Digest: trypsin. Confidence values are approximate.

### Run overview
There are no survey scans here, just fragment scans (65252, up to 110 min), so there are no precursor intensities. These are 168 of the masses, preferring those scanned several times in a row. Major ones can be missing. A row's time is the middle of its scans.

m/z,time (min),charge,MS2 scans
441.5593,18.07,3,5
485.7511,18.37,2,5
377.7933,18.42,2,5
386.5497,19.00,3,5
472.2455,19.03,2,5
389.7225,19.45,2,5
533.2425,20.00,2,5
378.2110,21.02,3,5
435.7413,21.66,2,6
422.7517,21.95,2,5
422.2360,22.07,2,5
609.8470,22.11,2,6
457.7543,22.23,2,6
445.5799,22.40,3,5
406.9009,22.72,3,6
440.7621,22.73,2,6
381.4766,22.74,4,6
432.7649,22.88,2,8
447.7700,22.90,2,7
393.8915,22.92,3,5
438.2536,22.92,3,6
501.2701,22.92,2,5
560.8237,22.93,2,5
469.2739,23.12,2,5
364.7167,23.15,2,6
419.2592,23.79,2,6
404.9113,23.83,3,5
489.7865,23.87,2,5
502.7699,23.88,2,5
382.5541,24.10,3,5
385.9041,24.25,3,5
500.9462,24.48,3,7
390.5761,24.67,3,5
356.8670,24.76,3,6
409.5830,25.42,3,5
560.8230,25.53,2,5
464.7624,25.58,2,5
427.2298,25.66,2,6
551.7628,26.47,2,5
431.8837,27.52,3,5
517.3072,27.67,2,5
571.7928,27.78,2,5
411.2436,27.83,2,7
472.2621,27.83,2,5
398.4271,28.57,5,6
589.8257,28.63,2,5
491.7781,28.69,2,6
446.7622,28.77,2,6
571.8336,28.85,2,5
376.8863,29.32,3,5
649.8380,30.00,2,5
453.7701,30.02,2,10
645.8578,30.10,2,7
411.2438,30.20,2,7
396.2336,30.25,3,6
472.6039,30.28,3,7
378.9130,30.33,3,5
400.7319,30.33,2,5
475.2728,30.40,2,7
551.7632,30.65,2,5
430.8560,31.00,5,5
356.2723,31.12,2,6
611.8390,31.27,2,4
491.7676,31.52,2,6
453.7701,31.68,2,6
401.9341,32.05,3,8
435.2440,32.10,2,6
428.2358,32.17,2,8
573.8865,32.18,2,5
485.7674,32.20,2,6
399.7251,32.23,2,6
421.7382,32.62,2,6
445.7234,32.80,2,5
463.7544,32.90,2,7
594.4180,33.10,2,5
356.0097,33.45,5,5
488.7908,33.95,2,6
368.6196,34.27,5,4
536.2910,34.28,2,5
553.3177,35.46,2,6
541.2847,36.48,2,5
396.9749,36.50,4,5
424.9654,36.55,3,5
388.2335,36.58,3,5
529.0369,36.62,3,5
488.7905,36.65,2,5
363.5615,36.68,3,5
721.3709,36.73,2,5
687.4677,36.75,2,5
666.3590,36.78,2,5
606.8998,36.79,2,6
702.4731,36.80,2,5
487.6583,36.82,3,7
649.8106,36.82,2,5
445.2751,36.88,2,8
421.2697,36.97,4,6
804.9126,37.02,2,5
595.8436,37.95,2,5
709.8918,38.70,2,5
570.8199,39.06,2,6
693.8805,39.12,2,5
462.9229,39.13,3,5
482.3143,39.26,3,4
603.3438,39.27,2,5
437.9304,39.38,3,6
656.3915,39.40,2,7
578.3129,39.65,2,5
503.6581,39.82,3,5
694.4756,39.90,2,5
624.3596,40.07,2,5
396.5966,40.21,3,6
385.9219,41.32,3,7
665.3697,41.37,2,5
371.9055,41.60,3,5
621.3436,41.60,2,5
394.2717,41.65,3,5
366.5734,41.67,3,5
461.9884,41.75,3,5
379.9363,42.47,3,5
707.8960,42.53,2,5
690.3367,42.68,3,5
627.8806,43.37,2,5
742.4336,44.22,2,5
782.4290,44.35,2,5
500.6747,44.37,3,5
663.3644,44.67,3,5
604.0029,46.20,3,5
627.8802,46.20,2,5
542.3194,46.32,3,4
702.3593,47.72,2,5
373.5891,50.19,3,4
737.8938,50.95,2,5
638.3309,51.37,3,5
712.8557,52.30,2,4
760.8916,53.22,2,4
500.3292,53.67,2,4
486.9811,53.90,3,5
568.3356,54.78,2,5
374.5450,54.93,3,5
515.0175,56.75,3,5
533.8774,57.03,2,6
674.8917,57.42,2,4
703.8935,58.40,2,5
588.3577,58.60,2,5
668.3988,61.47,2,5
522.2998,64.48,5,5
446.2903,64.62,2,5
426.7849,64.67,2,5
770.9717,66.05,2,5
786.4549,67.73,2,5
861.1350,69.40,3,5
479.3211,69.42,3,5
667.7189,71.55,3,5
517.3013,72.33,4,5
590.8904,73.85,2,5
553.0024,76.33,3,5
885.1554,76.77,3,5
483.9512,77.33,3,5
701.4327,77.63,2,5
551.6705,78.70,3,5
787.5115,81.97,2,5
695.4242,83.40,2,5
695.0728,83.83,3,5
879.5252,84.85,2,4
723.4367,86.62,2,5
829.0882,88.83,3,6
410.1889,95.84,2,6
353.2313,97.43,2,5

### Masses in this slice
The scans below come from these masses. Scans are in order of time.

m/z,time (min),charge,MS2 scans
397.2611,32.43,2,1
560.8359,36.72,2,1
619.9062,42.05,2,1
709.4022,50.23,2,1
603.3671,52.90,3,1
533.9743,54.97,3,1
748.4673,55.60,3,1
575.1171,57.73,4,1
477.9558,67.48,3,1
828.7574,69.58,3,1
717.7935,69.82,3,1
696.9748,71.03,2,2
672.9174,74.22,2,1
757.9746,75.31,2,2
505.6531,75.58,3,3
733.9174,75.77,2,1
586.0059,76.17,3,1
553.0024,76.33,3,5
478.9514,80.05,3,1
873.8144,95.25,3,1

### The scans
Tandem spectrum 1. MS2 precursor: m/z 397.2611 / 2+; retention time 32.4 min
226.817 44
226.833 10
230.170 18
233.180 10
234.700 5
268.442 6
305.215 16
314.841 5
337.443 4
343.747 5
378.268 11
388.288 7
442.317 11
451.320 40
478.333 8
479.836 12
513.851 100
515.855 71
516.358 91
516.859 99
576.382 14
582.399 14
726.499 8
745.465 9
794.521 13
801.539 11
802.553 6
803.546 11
Rank 1: not identified

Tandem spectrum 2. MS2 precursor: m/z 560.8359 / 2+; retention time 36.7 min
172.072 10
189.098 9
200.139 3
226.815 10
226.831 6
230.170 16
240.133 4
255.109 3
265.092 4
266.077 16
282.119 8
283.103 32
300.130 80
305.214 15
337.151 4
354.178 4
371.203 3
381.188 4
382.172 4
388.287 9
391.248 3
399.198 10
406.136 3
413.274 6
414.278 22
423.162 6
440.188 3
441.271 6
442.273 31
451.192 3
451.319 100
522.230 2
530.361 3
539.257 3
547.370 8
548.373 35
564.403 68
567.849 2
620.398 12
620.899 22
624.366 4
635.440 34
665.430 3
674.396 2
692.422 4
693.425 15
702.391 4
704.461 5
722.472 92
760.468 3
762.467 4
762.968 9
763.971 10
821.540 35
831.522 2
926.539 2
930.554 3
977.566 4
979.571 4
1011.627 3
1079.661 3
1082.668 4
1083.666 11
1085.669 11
Rank 1: NGQVSAIK[+304.2071]
ID confidence: 99%
Peak labels:
ion	m/z
y1	451.32
y4	722.47
b3	300.13
y2	564.40
y5	821.54
y3	635.44
b3-NH3	283.10
intact tag	305.21
b2	172.07
b4	399.20
b3-H2O	282.12
y4-H2O	704.46
b4-H2O	381.19
b4-NH3	382.17
b6-H2O	539.26
a4	371.20

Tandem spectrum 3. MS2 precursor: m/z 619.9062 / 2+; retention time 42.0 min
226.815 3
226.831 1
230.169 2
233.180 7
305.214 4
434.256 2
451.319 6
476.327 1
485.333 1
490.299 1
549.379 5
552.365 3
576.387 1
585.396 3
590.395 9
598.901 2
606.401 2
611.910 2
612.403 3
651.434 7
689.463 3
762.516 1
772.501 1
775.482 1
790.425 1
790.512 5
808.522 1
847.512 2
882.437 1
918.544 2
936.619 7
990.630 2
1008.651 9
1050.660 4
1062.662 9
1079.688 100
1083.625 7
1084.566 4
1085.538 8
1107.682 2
Rank 1: unknown

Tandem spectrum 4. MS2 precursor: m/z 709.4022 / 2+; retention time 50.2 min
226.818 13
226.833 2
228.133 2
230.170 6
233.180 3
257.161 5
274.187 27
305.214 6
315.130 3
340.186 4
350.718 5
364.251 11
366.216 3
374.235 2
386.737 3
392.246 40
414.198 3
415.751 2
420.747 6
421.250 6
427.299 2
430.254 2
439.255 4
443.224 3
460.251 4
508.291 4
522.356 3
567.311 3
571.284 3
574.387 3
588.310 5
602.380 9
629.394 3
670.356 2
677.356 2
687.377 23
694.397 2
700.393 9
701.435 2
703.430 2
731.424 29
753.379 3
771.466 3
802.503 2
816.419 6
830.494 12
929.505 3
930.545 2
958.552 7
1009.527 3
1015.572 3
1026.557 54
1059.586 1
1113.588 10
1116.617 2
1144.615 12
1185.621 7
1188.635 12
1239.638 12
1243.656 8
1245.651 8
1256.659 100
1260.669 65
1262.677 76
Rank 1: [+304.2071]-SPIEVQGEVR
ID confidence: 99%
Peak labels:
ion	m/z
y9	1026.56
b1	392.25
b4	731.42
y2	274.19
y6	687.38
b5	830.49
b8	1144.62
a1	364.25
precursor-H2O^2	700.39
b3	602.38
b6	958.55
y7	816.42
intact tag	305.21
y2-NH3	257.16
y5	588.31
internal-PIE	340.19
y4	460.25
internal-PIEV	439.26
a3	574.39
internal-PIEVQ	567.31
y9-NH3	1009.53
y8	929.51
internal-QGE	315.13
y4-NH3	443.22
b7	1015.57
y5-NH3	571.28
internal-EVQG	414.20
a8	1116.62
internal-VQ	228.13
a5	802.50
y6-NH3	670.36
a4	703.43

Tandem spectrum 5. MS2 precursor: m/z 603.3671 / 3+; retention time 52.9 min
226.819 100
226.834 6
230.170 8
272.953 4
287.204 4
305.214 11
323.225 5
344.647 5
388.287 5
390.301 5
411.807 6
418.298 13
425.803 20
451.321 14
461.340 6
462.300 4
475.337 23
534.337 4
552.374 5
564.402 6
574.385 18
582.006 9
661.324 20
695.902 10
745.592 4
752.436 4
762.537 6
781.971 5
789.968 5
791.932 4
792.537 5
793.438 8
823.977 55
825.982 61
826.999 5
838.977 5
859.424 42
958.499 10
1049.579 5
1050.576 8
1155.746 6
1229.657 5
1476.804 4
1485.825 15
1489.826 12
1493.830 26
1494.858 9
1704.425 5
Rank 1: [+304.2071]-LK[+304.2071]VPTPGSSSAR
ID confidence: 90%
Peak labels:
ion	m/z
y9	859.42
b3^2	475.34
y7	661.32
b2^2	425.80
b5^2	574.39
b1	418.30
intact tag	305.21
y10	958.50
y11^2	695.90
a1	390.30
b10^2	781.97

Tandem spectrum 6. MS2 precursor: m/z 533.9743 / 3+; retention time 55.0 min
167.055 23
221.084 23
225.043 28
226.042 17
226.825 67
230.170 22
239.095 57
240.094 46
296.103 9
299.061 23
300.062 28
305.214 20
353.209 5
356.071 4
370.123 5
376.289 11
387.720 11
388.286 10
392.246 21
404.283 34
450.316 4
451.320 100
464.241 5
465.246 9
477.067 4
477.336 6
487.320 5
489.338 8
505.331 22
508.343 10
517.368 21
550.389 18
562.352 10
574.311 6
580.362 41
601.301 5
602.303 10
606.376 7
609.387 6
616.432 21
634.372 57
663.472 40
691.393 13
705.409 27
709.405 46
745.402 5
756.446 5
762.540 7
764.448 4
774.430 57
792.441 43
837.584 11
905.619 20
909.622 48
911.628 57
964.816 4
Rank 1: [+304.2071]-SLEASVEEK[+304.2071]
ID confidence: 99%
Peak labels:
ion	m/z
y1	451.32
b5-H2O	774.43
b3	634.37
y3	709.41
b5	792.44
y2	580.36
b4	705.41
b2	505.33
b1	392.25
intact tag	305.21
y3-H2O	691.39
y2-H2O	562.35
a3	606.38
a2	477.34
b2-H2O	487.32
a5	764.45

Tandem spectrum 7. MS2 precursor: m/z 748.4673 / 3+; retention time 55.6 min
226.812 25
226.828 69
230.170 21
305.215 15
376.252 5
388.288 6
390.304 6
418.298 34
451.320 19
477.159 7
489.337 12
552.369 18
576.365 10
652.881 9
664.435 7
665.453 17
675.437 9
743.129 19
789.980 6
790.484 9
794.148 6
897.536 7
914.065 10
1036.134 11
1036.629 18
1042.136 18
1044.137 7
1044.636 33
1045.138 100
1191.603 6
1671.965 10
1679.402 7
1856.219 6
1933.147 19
Rank 1: [+304.2071]-IASVQNTQK[+304.2071]ITK[+304.2071]
ID confidence: 95%
Peak labels:
ion	m/z
b1	418.30
y1	451.32
y2	552.37
y3	665.45
intact tag	305.22
b2	489.34
b3	576.37
b9^2 13C	790.48
b4	675.44
a1	390.30
b9^2	789.98

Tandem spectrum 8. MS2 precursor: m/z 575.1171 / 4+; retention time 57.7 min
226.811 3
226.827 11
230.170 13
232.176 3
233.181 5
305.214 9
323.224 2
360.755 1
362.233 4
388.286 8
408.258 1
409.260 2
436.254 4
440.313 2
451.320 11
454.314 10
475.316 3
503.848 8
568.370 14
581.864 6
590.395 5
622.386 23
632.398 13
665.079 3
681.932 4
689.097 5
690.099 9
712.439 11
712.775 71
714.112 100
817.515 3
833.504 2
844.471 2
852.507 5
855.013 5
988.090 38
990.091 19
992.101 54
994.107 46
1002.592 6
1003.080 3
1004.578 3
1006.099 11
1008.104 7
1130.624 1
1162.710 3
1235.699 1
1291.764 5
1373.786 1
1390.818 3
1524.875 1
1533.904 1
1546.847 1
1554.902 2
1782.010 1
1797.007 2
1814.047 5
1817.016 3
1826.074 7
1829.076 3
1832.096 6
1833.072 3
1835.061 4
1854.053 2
Rank 1: [+304.2071]-GIK[+304.2071]VEQVTNLRK[+304.2071]
ID confidence: 99%
Peak labels:
ion	m/z
b5^2	568.37
b6^2	632.40
y1	451.32
b3^2	454.31
intact tag	305.21
b4^2	503.85
y7^2	581.86
y2-NH3	590.40
y8	1291.76
b7^2	681.93
b1	362.23
y4-NH3	817.52
y9	1390.82
b2	475.32
y7	1162.71
y4-NH3^2	409.26
y3^2	360.76

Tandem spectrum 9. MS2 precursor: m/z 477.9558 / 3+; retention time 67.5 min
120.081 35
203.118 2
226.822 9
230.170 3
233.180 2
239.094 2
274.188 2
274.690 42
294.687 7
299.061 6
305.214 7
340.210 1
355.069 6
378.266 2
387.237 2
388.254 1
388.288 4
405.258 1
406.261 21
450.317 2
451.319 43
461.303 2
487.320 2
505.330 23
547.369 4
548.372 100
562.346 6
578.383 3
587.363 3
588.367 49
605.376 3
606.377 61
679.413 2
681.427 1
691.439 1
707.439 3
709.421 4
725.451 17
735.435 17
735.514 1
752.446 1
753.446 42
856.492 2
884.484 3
Rank 1: [+304.2071]-TVTFMPK[+304.2071]
ID confidence: 99%
Peak labels:
ion	m/z
y2	548.37
b3	606.38
b3-H2O	588.37
y1	451.32
y2^2	274.69
b4	753.45
imm F	120.08
b2	505.33
b1	406.26
a4	725.45
b4-H2O	735.44
intact tag	305.21
a3	578.38
b5	884.48
b2-H2O	487.32
y3	679.41
a1	378.27
a5	856.49
y3^2	340.21

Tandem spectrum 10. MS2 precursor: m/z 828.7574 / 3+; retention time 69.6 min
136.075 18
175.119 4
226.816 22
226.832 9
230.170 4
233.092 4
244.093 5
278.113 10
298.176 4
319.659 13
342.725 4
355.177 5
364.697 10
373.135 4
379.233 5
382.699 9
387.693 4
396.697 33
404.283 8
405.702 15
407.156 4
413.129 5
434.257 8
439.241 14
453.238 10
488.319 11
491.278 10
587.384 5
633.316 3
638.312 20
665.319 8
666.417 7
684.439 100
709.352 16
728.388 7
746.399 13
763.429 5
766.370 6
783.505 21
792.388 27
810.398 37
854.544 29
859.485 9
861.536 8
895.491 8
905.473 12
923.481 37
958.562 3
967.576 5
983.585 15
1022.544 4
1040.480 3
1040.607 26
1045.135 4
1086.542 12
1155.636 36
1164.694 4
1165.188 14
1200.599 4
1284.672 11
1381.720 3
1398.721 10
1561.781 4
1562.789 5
Rank 1: [+304.2071]-EGM[+15.9949]ATIYNEN[+0.9840]GEAVPVTVLR
ID confidence: 99%
Peak labels:
ion	m/z
y6	684.44
b5	810.40
b6	923.48
y11	1155.64
y8	854.54
b5-H2O	792.39
y10	1040.61
y7	783.51
b3	638.31
imm Y	136.08
b4	709.35
y9	983.59
b5-CH4SO	746.40
b7	1086.54
b6-H2O	905.47
y4	488.32
y12	1284.67
b2	491.28
internal-YN	278.11
y13	1398.72
b6-CH4SO	859.49
a6	895.49
b1	434.26
y14 13C	1562.79
internal-NE	244.09
y5	587.38
y1	175.12
internal-YNE	407.16
b7-CH4SO	1022.54
y6^2	342.73
y14	1561.78
internal-N[+0.9840]GEA	373.14
b8	1200.60
internal-PVT	298.18

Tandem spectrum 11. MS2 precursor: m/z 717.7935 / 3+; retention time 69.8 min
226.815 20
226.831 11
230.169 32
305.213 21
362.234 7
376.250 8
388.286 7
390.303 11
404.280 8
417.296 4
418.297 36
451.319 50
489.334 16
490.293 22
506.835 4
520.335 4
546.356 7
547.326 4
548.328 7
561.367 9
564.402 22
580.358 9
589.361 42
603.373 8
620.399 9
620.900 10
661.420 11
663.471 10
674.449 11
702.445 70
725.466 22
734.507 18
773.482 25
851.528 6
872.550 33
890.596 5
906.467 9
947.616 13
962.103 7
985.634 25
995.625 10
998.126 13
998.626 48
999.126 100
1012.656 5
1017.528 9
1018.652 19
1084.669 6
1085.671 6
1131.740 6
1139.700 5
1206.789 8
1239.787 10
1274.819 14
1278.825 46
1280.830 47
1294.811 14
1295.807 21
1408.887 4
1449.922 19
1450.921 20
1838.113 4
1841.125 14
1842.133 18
Rank 1: [+304.2071]-GQVLPIGGLK[+304.2071]EK[+304.2071]
ID confidence: 99%
Peak labels:
ion	m/z
b4	702.45
y1	451.32
b3	589.36
y8^2	725.47
b2	490.29
intact tag	305.21
y8 13C	1450.92
y8	1449.92
a4	674.45
y6^2 13C	620.90
y6	1239.79
y6^2	620.40
y2	580.36
a3	561.37
b1	362.23
y3	1012.66
b9	1139.70
y3^2	506.84
Further peaks fit a co-eluting peptide: [+304.2071]-LAGGVAVIK[+304.2071] [z=2] - b2 489.33, b3 546.36, y2 564.40, b4 603.37, y3 663.47, y4 734.51, b6 773.48, b7 872.55, y6 890.60, y7 947.62, b8 985.63, y8 1018.65

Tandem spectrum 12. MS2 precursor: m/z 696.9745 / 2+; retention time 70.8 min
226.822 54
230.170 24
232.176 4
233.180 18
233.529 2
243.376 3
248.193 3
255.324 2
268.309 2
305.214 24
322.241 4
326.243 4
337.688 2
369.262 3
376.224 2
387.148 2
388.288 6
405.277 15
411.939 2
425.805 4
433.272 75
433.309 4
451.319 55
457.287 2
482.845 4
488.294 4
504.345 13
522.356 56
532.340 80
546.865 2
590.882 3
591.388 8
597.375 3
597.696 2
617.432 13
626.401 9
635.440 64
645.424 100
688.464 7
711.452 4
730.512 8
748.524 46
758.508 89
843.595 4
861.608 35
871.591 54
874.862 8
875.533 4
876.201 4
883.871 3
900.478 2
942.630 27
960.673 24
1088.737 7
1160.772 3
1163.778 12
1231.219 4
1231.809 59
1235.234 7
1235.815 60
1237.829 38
Rank 1: [+304.2071]-QVIILAK[+304.2071]
ID confidence: 95%
Peak labels:
ion	m/z
b3	645.42
b4	758.51
b2	532.34
b1	433.27
y3	635.44
y2	522.36
y1	451.32
b5	871.59
y4	748.52
y5	861.61
b6	942.63
y6	960.67
intact tag	305.21
a1	405.28
a3	617.43
a2	504.35
y4-H2O	730.51
precursor-NH3^2	688.46
y1-H2O	433.31
internal-VII	326.24
a5	843.60

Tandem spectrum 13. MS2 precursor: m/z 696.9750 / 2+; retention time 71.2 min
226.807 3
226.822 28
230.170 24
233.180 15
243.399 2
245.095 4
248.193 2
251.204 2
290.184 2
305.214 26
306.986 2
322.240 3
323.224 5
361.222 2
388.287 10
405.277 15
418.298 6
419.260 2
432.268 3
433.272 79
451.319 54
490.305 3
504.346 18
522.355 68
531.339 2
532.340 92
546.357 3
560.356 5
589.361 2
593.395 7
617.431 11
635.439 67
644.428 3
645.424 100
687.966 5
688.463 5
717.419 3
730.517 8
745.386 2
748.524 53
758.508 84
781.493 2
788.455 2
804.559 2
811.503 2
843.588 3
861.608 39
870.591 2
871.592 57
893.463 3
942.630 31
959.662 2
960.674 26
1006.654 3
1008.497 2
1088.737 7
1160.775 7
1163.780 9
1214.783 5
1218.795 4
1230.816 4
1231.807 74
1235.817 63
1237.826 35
Same precursor as scan 12 and at about the same time. Recurring here: scan 12's b5, b6, y1, y2, y3, y4, y5 and y6.
Rank 1: [+304.2071]-QVIILAK[+304.2071]
ID confidence: 95%
Peak labels:
ion	m/z
b3	645.42
b2	532.34
b4	758.51
b1	433.27
y2	522.36
y3	635.44
b5	871.59
y1	451.32
y4	748.52
y5	861.61
b6	942.63
intact tag	305.21
y6	960.67
a2	504.35
a1	405.28
a3	617.43
y4-H2O	730.52
precursor-NH3^2	688.46
precursor-H2O^2	687.97

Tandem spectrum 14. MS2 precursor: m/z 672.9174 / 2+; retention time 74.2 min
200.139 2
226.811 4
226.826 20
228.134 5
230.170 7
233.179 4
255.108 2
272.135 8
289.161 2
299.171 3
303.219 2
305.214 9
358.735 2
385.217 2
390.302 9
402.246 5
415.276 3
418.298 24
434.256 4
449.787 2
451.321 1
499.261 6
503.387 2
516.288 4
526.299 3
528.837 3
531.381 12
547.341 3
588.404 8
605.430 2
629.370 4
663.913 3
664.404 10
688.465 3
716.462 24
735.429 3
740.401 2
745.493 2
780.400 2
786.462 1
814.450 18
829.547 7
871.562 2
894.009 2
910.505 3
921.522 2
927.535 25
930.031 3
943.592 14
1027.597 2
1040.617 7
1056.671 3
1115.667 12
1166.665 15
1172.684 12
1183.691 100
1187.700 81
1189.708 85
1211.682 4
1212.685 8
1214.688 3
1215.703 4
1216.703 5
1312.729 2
Rank 1: [+304.2071]-LLGQLNLNR
ID confidence: 99%
Peak labels:
ion	m/z
y8	927.54
b4	716.46
b1	418.30
y7	814.45
b6	943.59
b2	531.38
precursor-NH3^2	664.40
a1	390.30
intact tag	305.21
y2-NH3	272.14
b3	588.40
b5	829.55
y4-NH3	499.26
y3	402.25
y5	629.37
y4	516.29
a4	688.47
b7	1056.67
precursor-H2O^2	663.91
internal-LGQ	299.17
y8-NH3	910.51
y2	289.16
y3-NH3	385.22
a2	503.39
y6-NH3	740.40

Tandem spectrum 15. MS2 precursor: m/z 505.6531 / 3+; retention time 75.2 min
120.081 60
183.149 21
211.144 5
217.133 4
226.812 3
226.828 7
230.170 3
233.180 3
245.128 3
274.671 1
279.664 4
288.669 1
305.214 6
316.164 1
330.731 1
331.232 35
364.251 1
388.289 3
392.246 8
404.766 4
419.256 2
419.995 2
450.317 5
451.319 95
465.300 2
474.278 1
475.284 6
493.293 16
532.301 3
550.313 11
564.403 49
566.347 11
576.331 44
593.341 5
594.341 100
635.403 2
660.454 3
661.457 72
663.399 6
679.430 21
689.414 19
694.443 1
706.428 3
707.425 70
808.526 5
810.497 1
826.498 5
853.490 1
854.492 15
Rank 1: [+304.2071]-STTIFPIK[+304.2071]
ID confidence: 99%
Peak labels:
ion	m/z
b3	594.34
y1	451.32
y3	661.46
b4	707.43
imm F	120.08
y2	564.40
b3-H2O	576.33
y3^2	331.23
internal-PI-CO	183.15
a4	679.43
b4-H2O	689.41
b2	493.29
b5	854.49
a3	566.35
b1	392.25
b2-H2O	475.28
intact tag	305.21
a5	826.50
internal-PI	211.14
y4	808.53
y4^2	404.77
internal-FP-CO	217.13
internal-FP	245.13
a2	465.30
a1	364.25

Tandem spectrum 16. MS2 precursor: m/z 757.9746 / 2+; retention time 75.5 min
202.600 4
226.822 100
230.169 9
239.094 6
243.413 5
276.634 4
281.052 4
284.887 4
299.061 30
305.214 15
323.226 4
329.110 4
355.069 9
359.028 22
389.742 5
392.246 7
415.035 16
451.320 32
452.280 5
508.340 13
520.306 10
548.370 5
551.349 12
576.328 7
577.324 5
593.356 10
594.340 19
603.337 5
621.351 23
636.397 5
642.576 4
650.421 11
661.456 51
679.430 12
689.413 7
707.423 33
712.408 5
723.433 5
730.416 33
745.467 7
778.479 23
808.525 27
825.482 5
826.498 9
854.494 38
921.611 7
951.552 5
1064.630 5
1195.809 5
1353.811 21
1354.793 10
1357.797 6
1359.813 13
Same neutral mass as scan 15, at another charge and at about the same time. Recurring here: scan 15's b1, b3, b4, b5, y1, y3 and y4.
Rank 1: [+304.2071]-STTIFPIK[+304.2071]
ID confidence: 99%
Peak labels:
ion	m/z
y3	661.46
b5	854.49
b4	707.42
y1	451.32
y4	808.53
b3	594.34
intact tag	305.21
a4	679.43
a5	826.50
b4-H2O	689.41
b3-H2O	576.33
b1	392.25
y5	921.61
b7	1064.63
b6	951.55

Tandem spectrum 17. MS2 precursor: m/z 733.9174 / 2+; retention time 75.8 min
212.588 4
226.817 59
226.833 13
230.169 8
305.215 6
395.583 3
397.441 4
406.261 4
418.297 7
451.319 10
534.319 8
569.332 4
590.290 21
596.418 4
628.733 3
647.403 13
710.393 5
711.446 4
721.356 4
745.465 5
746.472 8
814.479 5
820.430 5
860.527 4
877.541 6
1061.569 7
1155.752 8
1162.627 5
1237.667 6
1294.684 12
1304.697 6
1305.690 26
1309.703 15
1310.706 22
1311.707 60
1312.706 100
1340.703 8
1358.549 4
Rank 1: [+304.2071]-TQIVNW[+31.9898]LTR
ID confidence: 40%
Close rivals: another sequence or form - 60%
Peak labels:
ion	m/z
y4-NH3	590.29
b3	647.40
b4	746.47
b2	534.32
y8	1061.57
intact tag	305.22
y6	820.43
b1	406.26
y5	721.36

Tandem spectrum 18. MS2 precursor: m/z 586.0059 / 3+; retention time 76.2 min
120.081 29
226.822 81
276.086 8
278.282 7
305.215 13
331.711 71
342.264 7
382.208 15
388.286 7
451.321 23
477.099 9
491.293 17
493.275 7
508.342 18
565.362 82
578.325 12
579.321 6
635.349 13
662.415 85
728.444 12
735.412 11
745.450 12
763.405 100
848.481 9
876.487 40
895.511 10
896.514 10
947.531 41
Rank 1: [+304.2071]-WSGQLAFPGGK[+304.2071]
ID confidence: 99%
Peak labels:
ion	m/z
b4	763.41
y4	662.42
y3	565.36
y4^2	331.71
b6	947.53
b5	876.49
imm F	120.08
y1	451.32
y2	508.34
b1	491.29
intact tag	305.22
b3	635.35
b2	578.33
a4	735.41

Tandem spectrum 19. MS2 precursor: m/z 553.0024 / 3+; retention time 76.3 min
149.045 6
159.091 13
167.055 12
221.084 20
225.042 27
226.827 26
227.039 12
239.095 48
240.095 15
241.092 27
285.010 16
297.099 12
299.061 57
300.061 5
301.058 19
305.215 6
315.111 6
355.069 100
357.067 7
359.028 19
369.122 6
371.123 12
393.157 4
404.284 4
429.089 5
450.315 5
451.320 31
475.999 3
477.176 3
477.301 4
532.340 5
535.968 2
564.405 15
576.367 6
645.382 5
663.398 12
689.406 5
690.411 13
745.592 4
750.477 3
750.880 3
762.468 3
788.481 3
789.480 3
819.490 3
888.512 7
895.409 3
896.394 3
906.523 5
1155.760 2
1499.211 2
Rank 1: [+304.2071]-VTASVGSWIK[+304.2071] at M+1
ID confidence: 99%
Peak labels:
ion	m/z
y1	451.32
y2	564.41
imm W	159.09
b4	663.40
b7-H2O	888.51
b3	576.37
intact tag	305.22
b4-H2O	645.38
b7	906.52
b1	404.28
b5	762.47
b6	819.49
y3	750.48

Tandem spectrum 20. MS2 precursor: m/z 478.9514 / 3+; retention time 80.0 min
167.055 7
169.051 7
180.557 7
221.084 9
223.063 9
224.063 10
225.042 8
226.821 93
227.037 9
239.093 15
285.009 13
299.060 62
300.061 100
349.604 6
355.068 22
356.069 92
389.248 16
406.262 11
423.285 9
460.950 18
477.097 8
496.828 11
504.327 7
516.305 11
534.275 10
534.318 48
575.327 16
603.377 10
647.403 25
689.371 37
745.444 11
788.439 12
Rank 1: [+304.2071]-TQIVNWLTR
ID confidence: 99%
Peak labels:
ion	m/z
b2	534.32
y5	689.37
b3	647.40
y3	389.25
y4	575.33
y6	788.44
b2-H2O	516.31
b1	406.26

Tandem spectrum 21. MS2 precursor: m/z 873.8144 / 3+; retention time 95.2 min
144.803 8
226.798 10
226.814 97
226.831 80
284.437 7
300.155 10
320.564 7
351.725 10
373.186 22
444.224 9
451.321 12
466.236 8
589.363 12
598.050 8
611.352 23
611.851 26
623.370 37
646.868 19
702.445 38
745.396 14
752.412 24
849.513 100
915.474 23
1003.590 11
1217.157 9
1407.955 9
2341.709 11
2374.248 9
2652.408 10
Rank 1: [+304.2071]-GINIFPGFAAVEALYEGDK[+304.2071]
ID confidence: 90%
Peak labels:
ion	m/z
b5	849.51
b4	702.45
y3	623.37
y4	752.41
y5	915.47
internal-PGFA	373.19
b3	589.36
y1	451.32
b7	1003.59
internal-AVE	300.16
internal-PGFAA	444.22

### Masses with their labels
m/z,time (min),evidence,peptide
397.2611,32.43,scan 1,no label
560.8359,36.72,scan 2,NGQVSAIK[+304.2071]
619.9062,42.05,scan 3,no label
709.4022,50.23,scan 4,[+304.2071]-SPIEVQGEVR
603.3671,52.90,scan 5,[+304.2071]-LK[+304.2071]VPTPGSSSAR
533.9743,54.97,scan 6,[+304.2071]-SLEASVEEK[+304.2071]
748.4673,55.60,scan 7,[+304.2071]-IASVQNTQK[+304.2071]ITK[+304.2071]
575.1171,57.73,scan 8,[+304.2071]-GIK[+304.2071]VEQVTNLRK[+304.2071]
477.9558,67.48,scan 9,[+304.2071]-TVTFMPK[+304.2071]
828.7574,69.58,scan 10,[+304.2071]-EGM[+15.9949]ATIYNEN[+0.9840]GEAVPVTVLR
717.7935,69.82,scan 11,[+304.2071]-GQVLPIGGLK[+304.2071]EK[+304.2071]
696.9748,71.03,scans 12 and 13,[+304.2071]-QVIILAK[+304.2071]
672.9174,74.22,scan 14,[+304.2071]-LLGQLNLNR
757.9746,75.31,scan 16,[+304.2071]-STTIFPIK[+304.2071]
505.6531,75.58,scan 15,[+304.2071]-STTIFPIK[+304.2071]
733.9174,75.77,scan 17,[+304.2071]-TQIVNW[+31.9898]LTR (only a guess)
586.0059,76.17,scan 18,[+304.2071]-WSGQLAFPGGK[+304.2071]
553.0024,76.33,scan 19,[+304.2071]-VTASVGSWIK[+304.2071] at M+1
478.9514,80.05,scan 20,[+304.2071]-TQIVNWLTR
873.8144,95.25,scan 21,[+304.2071]-GINIFPGFAAVEALYEGDK[+304.2071]